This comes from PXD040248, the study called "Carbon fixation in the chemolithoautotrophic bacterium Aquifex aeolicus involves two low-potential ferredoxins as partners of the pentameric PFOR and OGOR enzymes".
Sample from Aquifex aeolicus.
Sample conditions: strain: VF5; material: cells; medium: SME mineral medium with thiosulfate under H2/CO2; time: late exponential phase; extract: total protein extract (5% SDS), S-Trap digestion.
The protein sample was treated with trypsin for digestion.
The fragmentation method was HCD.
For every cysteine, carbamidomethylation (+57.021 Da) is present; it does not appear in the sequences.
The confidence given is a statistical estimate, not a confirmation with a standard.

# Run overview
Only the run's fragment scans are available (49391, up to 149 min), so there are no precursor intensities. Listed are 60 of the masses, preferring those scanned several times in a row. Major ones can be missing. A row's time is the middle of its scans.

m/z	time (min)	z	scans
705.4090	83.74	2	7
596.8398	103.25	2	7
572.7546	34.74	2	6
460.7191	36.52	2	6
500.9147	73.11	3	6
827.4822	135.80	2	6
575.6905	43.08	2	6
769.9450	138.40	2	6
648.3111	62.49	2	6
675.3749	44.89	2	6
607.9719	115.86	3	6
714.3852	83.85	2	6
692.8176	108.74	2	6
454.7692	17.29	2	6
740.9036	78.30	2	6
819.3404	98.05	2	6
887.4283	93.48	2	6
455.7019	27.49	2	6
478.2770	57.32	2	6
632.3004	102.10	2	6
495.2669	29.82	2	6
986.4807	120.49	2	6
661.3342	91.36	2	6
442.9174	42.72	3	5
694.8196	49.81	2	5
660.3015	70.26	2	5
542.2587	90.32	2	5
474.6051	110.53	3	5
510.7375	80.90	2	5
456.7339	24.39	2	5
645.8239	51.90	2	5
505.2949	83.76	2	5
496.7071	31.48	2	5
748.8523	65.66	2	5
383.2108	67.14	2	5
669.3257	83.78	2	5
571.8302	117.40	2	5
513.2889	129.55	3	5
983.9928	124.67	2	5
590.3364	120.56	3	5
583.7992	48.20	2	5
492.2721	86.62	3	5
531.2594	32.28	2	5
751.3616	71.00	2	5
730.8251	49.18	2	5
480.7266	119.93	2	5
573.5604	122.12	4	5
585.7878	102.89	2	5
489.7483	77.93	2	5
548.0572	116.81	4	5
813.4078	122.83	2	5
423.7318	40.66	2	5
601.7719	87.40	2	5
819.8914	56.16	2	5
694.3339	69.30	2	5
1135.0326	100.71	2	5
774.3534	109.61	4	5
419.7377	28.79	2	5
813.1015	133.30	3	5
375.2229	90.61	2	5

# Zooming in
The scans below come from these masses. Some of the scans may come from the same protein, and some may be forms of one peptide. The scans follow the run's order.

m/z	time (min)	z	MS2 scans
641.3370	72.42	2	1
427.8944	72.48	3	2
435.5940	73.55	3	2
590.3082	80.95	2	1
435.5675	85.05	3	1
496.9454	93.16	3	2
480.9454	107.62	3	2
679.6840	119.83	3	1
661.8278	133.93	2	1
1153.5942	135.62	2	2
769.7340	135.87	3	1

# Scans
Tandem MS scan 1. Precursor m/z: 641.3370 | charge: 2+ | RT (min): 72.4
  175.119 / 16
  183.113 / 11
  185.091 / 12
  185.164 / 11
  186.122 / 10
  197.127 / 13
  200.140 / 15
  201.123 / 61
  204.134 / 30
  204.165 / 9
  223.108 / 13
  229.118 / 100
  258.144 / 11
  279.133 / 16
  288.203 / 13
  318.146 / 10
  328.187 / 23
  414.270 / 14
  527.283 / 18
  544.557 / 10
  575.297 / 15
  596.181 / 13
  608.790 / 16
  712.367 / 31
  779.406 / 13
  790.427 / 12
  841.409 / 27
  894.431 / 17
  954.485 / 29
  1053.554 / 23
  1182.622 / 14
First choice: VEVLEHIEEGK
Confidence: 0.99
Competing matches: none found
Peak labels: 229.118 [b2] | 201.123 [a2] | 712.367 [y6] | 204.134 [y2] | 954.485 [y8] | 841.409 [y7] | 1053.554 [y9] | 328.187 [b3] | 527.283 [y9 2+] | 575.297 [y5] | 1182.622 [y10] | 186.122 [y2-H2O]

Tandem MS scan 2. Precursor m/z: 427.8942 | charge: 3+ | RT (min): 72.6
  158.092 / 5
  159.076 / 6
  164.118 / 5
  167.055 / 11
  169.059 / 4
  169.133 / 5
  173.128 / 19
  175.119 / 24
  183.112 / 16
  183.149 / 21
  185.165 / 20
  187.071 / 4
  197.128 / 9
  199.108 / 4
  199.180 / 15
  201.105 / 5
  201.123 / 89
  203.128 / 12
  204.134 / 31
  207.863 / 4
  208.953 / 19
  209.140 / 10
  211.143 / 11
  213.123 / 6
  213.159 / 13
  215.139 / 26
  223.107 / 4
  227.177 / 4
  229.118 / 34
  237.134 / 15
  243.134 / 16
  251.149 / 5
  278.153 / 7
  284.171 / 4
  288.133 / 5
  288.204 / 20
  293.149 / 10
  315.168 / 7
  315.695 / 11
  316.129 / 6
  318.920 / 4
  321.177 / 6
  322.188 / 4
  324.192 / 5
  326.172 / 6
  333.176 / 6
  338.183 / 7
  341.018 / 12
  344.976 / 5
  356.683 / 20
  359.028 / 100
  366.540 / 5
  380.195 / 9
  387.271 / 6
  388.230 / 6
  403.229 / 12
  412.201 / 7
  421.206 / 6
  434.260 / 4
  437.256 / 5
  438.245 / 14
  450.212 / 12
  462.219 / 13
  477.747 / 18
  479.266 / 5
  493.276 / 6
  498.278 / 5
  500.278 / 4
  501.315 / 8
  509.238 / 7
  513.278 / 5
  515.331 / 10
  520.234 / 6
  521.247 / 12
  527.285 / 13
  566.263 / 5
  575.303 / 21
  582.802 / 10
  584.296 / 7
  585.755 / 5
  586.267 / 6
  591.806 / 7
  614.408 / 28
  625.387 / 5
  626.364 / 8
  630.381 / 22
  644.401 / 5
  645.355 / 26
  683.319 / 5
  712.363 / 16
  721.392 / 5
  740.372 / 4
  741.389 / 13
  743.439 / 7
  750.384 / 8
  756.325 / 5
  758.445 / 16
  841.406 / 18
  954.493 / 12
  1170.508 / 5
Same neutral mass as scan 1, at another charge and at about the same time. Shared peaks include scan 1's b2, y2, y5, y6, y7, y8 and y9 2+.
First choice: VEVLEHIEEGK
Confidence: 0.99
Competing matches: none found
Peak labels: 201.123 [a2] | 229.118 [b2] | 204.134 [y2] | 575.303 [y5] | 356.683 [y6 2+] | 841.406 [y7] | 477.747 [y8 2+] | 712.363 [y6] | 462.219 [y4] | 527.285 [y9 2+] | 954.493 [y8] | 582.802 [y10-H2O 2+] | 380.195 [int. LEH] | 412.201 [y7-H2O 2+] | 315.168 [y3-H2O] | 591.806 [y10 2+] | 509.238 [int. EHIE] | 421.206 [y7 2+] | 493.276 [int. LEHI] | 333.176 [y3]

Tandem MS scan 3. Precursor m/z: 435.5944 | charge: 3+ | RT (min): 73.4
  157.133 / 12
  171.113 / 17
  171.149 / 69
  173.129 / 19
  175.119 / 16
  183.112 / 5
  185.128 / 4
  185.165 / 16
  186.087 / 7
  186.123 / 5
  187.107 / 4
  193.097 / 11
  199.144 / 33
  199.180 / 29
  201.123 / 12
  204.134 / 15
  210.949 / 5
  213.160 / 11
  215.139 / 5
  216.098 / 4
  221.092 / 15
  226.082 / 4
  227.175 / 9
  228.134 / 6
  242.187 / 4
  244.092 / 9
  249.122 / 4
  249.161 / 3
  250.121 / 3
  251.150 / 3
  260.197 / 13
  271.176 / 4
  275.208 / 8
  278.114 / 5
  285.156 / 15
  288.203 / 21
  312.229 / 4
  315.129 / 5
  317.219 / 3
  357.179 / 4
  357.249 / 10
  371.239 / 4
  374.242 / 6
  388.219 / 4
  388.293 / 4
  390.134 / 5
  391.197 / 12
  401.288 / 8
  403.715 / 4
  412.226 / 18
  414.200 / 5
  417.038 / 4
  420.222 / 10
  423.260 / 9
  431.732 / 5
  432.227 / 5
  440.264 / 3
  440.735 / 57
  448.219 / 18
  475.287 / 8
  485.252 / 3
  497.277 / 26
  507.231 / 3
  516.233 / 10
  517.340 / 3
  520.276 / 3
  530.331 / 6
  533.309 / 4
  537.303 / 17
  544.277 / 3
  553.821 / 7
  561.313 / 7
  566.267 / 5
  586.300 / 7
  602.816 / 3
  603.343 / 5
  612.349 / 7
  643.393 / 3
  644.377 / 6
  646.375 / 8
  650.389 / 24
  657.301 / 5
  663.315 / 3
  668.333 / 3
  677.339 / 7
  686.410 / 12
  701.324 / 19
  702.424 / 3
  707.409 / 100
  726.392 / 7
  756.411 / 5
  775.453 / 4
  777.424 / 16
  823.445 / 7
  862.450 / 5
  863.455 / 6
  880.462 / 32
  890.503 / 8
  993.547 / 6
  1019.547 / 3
First choice: VVLLGPNHTGLGK
Confidence: 0.99
Competing matches: none found
Peak labels: 171.149 [a2] | 440.735 [y9 2+] | 199.144 [b2] | 880.462 [y9] | 497.277 [y10 2+] | 412.226 [y8 2+] | 204.134 [y2] | 475.287 [y5] | 553.821 [y11 2+] | 612.349 [y6] | 823.445 [y8] | 726.392 [y7] | 993.547 [y10] | 228.134 [int. GLG] | 374.242 [y4] | 862.450 [y9-H2O] | 431.732 [y9-H2O 2+] | 432.227 [y9-NH3 2+] | 186.123 [y2-H2O] | 312.229 [b3] | 187.107 [y2-NH3] | 403.715 [y8-NH3 2+] | 317.219 [y3] | 507.231 [int. PNHTG]

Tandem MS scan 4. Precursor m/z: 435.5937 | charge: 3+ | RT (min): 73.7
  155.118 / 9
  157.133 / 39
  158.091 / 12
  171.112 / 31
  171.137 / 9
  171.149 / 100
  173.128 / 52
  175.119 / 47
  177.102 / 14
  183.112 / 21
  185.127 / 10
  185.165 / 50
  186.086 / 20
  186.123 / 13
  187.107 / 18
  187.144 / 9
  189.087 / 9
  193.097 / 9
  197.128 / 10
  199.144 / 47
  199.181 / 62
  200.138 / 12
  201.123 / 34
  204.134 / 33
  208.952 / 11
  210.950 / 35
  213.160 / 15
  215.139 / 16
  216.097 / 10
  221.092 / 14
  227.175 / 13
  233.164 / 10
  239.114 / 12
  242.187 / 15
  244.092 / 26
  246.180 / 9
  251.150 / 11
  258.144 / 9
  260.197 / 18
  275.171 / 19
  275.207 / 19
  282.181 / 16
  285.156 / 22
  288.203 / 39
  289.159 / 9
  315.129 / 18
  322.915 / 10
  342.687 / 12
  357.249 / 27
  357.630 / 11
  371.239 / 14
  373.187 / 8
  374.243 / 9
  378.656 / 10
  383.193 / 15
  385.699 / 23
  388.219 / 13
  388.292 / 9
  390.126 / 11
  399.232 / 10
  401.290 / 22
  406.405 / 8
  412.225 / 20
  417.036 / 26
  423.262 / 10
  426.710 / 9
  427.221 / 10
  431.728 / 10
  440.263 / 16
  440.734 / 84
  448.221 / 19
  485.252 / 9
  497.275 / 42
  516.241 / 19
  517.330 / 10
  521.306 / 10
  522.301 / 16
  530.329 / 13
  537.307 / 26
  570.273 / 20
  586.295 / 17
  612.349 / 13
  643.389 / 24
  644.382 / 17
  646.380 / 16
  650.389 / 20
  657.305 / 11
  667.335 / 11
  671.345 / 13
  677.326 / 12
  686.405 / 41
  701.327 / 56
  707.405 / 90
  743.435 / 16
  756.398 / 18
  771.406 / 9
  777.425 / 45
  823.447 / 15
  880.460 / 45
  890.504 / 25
Same precursor as scan 3 and at about the same time. The peaks in common include that scan's y2, y4, y6, y8, y8 2+, y9, y9 2+ and y10 2+.
First choice: VVLLGPNHTGLGK
Confidence: 0.99
Competing matches: none found
Peak labels: 171.149 [a2] | 440.734 [y9 2+] | 199.144 [b2] | 880.460 [y9] | 497.275 [y10 2+] | 204.134 [y2] | 412.225 [y8 2+] | 187.107 [y2-NH3] | 823.447 [y8] | 612.349 [y6] | 186.123 [y2-H2O] | 431.728 [y9-H2O 2+] | 374.243 [y4]

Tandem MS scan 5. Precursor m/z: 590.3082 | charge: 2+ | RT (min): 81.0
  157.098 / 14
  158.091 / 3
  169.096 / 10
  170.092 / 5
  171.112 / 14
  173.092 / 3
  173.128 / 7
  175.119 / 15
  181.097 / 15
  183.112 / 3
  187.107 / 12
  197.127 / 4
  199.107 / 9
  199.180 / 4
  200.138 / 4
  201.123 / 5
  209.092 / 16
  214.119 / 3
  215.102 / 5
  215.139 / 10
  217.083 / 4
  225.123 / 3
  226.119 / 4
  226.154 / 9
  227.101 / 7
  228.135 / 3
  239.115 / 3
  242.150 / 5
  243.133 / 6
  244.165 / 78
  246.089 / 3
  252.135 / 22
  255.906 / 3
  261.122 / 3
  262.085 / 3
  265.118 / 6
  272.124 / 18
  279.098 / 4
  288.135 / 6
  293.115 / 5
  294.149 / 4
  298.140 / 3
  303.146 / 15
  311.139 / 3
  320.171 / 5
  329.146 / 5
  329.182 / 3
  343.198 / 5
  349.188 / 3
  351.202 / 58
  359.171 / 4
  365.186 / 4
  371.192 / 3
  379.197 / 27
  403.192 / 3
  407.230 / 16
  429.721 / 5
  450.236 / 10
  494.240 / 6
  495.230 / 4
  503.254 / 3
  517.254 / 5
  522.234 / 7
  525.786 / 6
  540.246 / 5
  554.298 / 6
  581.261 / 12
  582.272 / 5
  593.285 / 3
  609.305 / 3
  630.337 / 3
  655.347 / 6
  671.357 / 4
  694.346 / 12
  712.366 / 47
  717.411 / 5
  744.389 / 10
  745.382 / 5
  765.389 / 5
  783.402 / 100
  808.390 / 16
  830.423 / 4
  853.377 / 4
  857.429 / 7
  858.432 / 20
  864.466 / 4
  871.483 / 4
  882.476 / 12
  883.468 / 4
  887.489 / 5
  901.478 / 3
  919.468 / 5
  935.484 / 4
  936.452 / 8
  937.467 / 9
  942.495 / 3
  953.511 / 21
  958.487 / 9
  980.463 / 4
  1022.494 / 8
First choice: EPAVAGTFYPK
Confidence: 0.99
Competing matches: none found
Peak labels: 783.402 [y7] | 244.165 [y2] | 712.366 [y6] | 379.197 [b4-H2O] | 953.511 [y9] | 209.092 [b2-H2O] | 407.230 [y3] | 171.112 [int. AV] | 882.476 [y8] | 450.236 [b5-H2O] | 169.096 [int. PA] | 226.154 [y2-H2O] | 199.107 [a2] | 936.452 [b9] | 227.101 [b2] | 554.298 [y4] | 525.786 [y10 2+] | 655.347 [y5] | 242.150 [int. AVA] | 765.389 [y7-H2O] | 864.466 [y8-H2O] | 261.122 [int. YP] | 298.140 [b3] | 311.139 [int. FY] | 329.182 [int. VAGT] | 228.135 [int. VAG]

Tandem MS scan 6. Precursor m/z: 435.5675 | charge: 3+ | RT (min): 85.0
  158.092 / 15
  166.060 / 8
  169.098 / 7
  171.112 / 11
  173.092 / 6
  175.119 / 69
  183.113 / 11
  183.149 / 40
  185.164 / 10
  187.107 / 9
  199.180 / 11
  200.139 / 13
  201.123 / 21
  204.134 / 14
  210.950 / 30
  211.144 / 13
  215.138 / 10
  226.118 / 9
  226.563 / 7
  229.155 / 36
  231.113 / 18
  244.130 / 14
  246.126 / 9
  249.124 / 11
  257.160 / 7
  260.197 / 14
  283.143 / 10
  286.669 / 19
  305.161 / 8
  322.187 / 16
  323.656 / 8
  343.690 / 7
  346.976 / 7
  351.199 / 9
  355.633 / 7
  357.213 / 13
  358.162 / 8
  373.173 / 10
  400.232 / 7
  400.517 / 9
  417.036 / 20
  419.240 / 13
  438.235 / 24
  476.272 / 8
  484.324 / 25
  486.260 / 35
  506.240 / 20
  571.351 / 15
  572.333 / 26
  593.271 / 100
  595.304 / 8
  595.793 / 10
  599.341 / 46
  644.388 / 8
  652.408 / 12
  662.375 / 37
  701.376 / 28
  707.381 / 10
First choice: KDEILISAMER
Confidence: 0.99
Competing matches: none found
Peak labels: 593.271 [y5] | 175.119 [y1] | 599.341 [b5] | 486.260 [b4] | 506.240 [y4] | 158.092 [y1-NH3] | 244.130 [b2] | 373.173 [b3] | 226.118 [b2-H2O] | 358.162 [int. DEI] | 400.232 [b7 2+]

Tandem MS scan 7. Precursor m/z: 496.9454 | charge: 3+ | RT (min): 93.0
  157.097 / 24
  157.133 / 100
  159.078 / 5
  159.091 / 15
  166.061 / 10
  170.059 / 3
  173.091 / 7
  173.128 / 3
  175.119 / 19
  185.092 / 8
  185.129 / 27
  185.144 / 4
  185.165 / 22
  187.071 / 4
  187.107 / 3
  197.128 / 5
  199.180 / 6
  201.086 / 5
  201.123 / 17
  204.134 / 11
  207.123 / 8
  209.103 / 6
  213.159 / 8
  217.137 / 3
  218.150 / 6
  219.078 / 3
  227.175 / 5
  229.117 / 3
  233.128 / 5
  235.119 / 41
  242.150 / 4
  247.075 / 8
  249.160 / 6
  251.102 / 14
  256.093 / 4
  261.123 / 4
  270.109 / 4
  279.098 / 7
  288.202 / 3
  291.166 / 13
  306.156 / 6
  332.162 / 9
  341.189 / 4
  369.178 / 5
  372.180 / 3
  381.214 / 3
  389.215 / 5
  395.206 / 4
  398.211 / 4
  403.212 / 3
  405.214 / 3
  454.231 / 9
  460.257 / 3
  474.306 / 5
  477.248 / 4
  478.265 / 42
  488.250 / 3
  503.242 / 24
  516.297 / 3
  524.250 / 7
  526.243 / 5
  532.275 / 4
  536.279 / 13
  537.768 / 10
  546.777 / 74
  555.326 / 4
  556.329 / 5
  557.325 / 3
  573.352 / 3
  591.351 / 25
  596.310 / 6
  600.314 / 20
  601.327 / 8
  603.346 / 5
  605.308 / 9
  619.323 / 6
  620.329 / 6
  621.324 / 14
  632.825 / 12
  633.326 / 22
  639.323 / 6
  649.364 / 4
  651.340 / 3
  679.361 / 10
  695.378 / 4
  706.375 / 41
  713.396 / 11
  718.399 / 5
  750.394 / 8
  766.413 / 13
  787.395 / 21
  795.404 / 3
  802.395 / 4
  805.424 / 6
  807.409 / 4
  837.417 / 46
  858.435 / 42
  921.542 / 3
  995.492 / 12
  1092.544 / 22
First choice: AILVPHAGYIYSGK
Confidence: 0.99
Competing matches: none found
Peak labels: 157.133 [a2] | 546.777 [y10 2+] | 858.435 [y8] | 185.129 [b2] | 1092.544 [y10] | 787.395 [y7] | 291.166 [y3] | 995.492 [y9] | 204.134 [y2] | 537.768 [y10-H2O 2+] | 454.231 [y4] | 639.323 [int. PHAGYI] | 306.156 [int. PHA] | 596.310 [y11 2+] | 526.243 [int. PHAGY] | 187.107 [y2-NH3] | 405.214 [int. AGYI]
Another precursor seems to contribute: GVMDLPYAK [z=2] - 157.097 [b2] | 218.150 [y2] | 381.214 [y3] | 478.265 [y4] | 591.351 [y5] | 706.375 [y6] | 837.417 [y7]

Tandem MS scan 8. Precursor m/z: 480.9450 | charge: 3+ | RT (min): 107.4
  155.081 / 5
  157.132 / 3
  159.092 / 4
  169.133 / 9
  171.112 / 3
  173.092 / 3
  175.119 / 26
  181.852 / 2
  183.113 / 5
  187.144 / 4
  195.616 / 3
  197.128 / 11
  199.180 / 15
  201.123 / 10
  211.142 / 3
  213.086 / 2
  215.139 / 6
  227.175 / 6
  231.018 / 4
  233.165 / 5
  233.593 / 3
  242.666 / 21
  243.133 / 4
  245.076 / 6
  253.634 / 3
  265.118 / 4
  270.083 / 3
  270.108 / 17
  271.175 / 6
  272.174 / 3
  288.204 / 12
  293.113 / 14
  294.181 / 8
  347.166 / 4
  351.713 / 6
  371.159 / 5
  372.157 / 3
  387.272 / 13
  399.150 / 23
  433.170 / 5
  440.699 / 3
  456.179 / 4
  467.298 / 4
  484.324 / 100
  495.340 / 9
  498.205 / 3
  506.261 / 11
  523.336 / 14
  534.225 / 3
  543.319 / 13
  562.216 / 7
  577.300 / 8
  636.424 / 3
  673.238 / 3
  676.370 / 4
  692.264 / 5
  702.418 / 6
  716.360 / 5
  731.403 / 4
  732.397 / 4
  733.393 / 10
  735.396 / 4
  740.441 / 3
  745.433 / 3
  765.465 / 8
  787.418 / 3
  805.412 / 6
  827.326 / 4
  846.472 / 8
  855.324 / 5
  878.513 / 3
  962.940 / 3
First choice: RPGLVIEVAPDFK
Confidence: 0.85
Competing matches: none found
Peak labels: 523.336 [b5] | 506.261 [y4] | 495.340 [a5] | 294.181 [y2] | 765.465 [b7] | 577.300 [y5] | 805.412 [y7] | 676.370 [y6] | 636.424 [b6] | 253.634 [y4 2+]

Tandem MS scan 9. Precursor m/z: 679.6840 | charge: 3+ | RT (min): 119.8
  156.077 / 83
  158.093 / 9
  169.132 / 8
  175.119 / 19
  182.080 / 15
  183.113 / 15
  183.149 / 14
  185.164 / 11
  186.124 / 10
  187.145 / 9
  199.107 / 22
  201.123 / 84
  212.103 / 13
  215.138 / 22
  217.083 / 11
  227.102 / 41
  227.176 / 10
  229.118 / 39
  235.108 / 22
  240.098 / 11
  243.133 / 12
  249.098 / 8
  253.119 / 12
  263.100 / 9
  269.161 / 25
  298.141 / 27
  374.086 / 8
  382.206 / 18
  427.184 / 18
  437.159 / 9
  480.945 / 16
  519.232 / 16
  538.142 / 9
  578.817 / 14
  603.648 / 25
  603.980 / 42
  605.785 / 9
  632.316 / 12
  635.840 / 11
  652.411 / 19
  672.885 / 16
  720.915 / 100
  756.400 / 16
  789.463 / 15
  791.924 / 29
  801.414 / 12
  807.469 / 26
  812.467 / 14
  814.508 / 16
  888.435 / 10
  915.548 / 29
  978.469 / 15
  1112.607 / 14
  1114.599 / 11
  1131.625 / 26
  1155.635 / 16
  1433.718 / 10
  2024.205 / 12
First choice: unidentified

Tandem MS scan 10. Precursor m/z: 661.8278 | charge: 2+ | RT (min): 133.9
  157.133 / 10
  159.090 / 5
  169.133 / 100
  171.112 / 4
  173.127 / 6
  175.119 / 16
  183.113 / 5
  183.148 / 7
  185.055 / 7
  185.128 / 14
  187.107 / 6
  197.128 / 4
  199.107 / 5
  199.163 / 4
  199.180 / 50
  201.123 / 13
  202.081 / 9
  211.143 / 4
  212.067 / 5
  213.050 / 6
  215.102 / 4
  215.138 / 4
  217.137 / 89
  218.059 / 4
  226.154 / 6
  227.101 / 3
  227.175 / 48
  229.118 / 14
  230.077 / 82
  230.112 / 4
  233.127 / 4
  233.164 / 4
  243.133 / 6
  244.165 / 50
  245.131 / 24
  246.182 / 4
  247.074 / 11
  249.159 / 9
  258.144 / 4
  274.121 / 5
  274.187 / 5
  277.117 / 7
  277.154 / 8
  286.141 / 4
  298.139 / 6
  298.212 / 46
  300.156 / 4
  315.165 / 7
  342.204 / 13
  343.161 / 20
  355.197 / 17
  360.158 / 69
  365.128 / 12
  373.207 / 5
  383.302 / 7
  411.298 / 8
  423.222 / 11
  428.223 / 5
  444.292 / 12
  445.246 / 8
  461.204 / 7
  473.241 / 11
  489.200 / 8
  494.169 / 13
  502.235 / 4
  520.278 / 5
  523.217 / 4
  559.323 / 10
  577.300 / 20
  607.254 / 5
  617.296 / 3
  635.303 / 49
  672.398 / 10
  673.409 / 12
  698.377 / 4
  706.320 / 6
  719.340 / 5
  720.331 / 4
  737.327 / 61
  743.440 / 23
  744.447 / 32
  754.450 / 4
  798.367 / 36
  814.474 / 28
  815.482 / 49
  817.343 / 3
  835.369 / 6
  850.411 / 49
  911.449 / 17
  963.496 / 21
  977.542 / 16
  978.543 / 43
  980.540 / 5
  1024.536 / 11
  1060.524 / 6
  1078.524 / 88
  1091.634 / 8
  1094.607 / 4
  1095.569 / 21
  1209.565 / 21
First choice: LMDLLCGFEPK
Confidence: 0.99
Competing matches: none found
Peak labels: 217.137 [a2] | 1078.524 [y9] | 360.158 [b3] | 737.327 [y6] | 244.165 [y2] | 850.411 [y7] | 245.131 [b2] | 1209.565 [y10] | 963.496 [y8] | 577.300 [y5] | 355.197 [y3-H2O] | 494.169 [int. CGFE] | 342.204 [int. DLL] | 365.128 [int. CGF] | 473.241 [b4] | 445.246 [a4] | 226.154 [y2-H2O] | 520.278 [y4] | 373.207 [y3] | 502.235 [int. DLLC]

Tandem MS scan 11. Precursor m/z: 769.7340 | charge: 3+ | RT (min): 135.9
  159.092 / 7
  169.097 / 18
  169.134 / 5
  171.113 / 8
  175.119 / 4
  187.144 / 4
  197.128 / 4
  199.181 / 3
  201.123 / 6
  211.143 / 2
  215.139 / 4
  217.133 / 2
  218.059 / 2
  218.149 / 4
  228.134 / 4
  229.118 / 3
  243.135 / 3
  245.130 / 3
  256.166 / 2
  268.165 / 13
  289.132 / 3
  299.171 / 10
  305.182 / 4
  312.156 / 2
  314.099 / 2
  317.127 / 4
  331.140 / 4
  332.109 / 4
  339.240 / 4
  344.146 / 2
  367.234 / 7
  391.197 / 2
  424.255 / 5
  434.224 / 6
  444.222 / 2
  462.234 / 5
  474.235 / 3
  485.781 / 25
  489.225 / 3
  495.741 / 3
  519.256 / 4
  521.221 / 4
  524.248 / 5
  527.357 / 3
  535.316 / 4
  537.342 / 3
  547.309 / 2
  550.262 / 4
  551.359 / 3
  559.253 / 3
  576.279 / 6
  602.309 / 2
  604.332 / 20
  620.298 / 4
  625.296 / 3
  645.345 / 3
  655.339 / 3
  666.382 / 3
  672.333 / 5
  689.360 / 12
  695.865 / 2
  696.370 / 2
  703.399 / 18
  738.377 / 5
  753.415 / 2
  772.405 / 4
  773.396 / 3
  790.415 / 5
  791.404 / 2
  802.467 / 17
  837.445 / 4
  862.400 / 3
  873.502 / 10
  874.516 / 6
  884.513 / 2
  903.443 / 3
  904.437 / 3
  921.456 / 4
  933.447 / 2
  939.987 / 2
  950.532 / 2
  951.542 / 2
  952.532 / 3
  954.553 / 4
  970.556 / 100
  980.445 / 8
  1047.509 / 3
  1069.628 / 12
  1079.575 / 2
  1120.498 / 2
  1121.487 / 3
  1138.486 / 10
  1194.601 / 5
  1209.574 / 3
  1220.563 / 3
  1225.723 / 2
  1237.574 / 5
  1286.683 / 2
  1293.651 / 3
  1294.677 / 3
First choice: AVQYNITMCGVVPAVVGIESAK selected as M+1
Confidence: 0.99
Competing matches: none found
Peak labels: 970.556 [y10] | 485.781 [y10 2+] | 604.332 [y6] | 703.399 [y7] | 169.097 [int. PA] | 802.467 [y8] | 268.165 [int. VPA] | 689.360 [b6] | 1069.628 [y11] | 299.171 [b3] | 873.502 [y9] | 1138.486 [b10] | 171.113 [b2] | 367.234 [int. VVPA] | 434.224 [y4] | 576.279 [b5] | 201.123 [y2-NH3] | 169.134 [int. VP-CO] | 790.415 [b7] | 462.234 [b4] | 672.333 [b6-NH3] | 424.255 [int. PAVVG] | 1237.574 [b11] | 305.182 [y3] | 197.128 [int. VP] | 921.456 [b8] | 187.144 [int. IT-CO] | 228.134 [int. VQ] | 535.316 [y11 2+] | 317.127 [int. CGV] | 218.149 [y2] | 215.139 [int. IT] | 519.256 [int. QYNI] | 772.405 [b7-H2O] | 904.437 [b8-NH3] | 1121.487 [b10-NH3] | 559.253 [b5-NH3] | 243.135 [int. IE] | 537.342 [int. PAVVGI] | 952.532 [y10-H2O] | 903.443 [b8-H2O] | 1209.574 [a11] | 547.309 [y5] | 218.059 [int. CG] | 1120.498 [b10-H2O] | 391.197 [int. VQY] | 1225.723 [y13] | 256.166 [int. GVV] | 444.222 [b4-H2O]

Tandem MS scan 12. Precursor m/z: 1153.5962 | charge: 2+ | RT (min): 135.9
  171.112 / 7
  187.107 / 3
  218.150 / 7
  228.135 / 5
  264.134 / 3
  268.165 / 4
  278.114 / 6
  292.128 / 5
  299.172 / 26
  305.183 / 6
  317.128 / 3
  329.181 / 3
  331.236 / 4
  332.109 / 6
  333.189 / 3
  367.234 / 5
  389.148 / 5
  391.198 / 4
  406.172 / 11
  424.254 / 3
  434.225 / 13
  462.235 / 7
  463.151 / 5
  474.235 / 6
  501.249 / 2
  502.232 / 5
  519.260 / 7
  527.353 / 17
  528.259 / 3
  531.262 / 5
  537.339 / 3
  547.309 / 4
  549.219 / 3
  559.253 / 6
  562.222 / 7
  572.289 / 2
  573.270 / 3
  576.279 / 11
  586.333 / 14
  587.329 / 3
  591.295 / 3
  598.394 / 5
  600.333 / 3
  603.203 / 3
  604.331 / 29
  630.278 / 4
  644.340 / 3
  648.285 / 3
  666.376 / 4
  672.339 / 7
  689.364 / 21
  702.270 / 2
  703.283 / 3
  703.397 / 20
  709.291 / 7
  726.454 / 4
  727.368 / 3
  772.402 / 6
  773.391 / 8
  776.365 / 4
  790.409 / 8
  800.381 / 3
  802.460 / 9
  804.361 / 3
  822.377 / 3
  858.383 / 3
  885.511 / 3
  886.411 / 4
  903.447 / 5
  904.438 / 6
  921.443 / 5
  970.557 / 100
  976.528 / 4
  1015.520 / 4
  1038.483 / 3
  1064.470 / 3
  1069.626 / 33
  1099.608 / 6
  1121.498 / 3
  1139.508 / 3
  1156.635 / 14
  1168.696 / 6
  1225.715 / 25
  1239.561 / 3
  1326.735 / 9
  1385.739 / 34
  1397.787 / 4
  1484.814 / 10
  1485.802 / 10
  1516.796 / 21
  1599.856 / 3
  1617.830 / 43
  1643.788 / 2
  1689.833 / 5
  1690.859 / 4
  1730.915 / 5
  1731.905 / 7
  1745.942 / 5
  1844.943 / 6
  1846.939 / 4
First choice: AVQYNITMCGVVPAVVGIESAK
Confidence: 0.99
Competing matches: none found
Peak labels: 970.557 [y10] | 1617.830 [y16] | 1385.739 [y14] | 1069.626 [y11] | 604.331 [y6] | 299.172 [b3] | 1225.715 [y13] | 1516.796 [y15] | 689.364 [b6] | 703.397 [y7] | 434.225 [y4] | 406.172 [int. QYN] | 576.279 [b5] | 802.460 [y8] | 773.391 [b7-NH3] | 790.409 [b7] | 171.112 [b2] | 672.339 [b6-NH3] | 218.150 [y2] | 1731.905 [y17 isotope] | 462.235 [b4] | 559.253 [b5-NH3] | 772.402 [b7-H2O] | 1844.943 [y18] | 278.114 [int. YN] | 1168.696 [y12] | 305.183 [y3] | 1730.915 [y17] | 367.234 [int. VVPA] | 292.128 [int. QY] | 903.447 [b8-H2O] | 228.135 [int. VQ] | 921.443 [b8] | 391.198 [int. VQY] | 547.309 [y5] | 268.165 [int. VPA] | 329.181 [int. NIT] | 317.128 [int. CGV] | 264.134 [int. QY-CO] | 537.339 [int. PAVVGI] | 424.254 [int. PAVVG]
Another precursor seems to contribute: DTDMVFISAGLGGGTGTGAAPVIAK [z=2] - 331.236 [y3] | 332.109 [b3] | 463.151 [b4] | 527.353 [y5] | 598.394 [y6] | 709.291 [b6] | 726.454 [y8] | 1099.608 [y13] | 1156.635 [y14] | 1326.735 [y16] | 1484.814 [y18]

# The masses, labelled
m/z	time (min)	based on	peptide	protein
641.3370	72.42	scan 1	VEVLEHIEEGK	queA
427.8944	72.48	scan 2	VEVLEHIEEGK	queA
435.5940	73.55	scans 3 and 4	VVLLGPNHTGLGK	aq_890
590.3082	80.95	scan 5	EPAVAGTFYPK	aq_890
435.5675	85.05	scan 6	KDEILISAMER	aq_890
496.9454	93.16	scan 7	AILVPHAGYIYSGK	aq_890
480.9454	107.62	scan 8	RPGLVIEVAPDFK	queA
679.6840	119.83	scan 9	not assigned	-
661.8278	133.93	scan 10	LMDLLCGFEPK	aq_890
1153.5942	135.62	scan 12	AVQYNITMCGVVPAVVGIESAK	aq_890
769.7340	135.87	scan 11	AVQYNITMCGVVPAVVGIESAK selected as M+1	aq_890

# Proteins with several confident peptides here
- Scans 1, 2 and 8: 2 peptides of S-adenosylmethionine:tRNA ribosyltransferase-isomerase (queA, O67043). These scans cover residues 101-124 of its 334 residues.
- Scans 3, 4, 5, 6, 7, 10, 11 and 12: 6 peptides of MEMO1 family protein aq_890 (aq_890, O67039). These scans cover residues 5-15, 23-33, 40-53, 68-80, 192-202 and 212-233 of its 267 residues.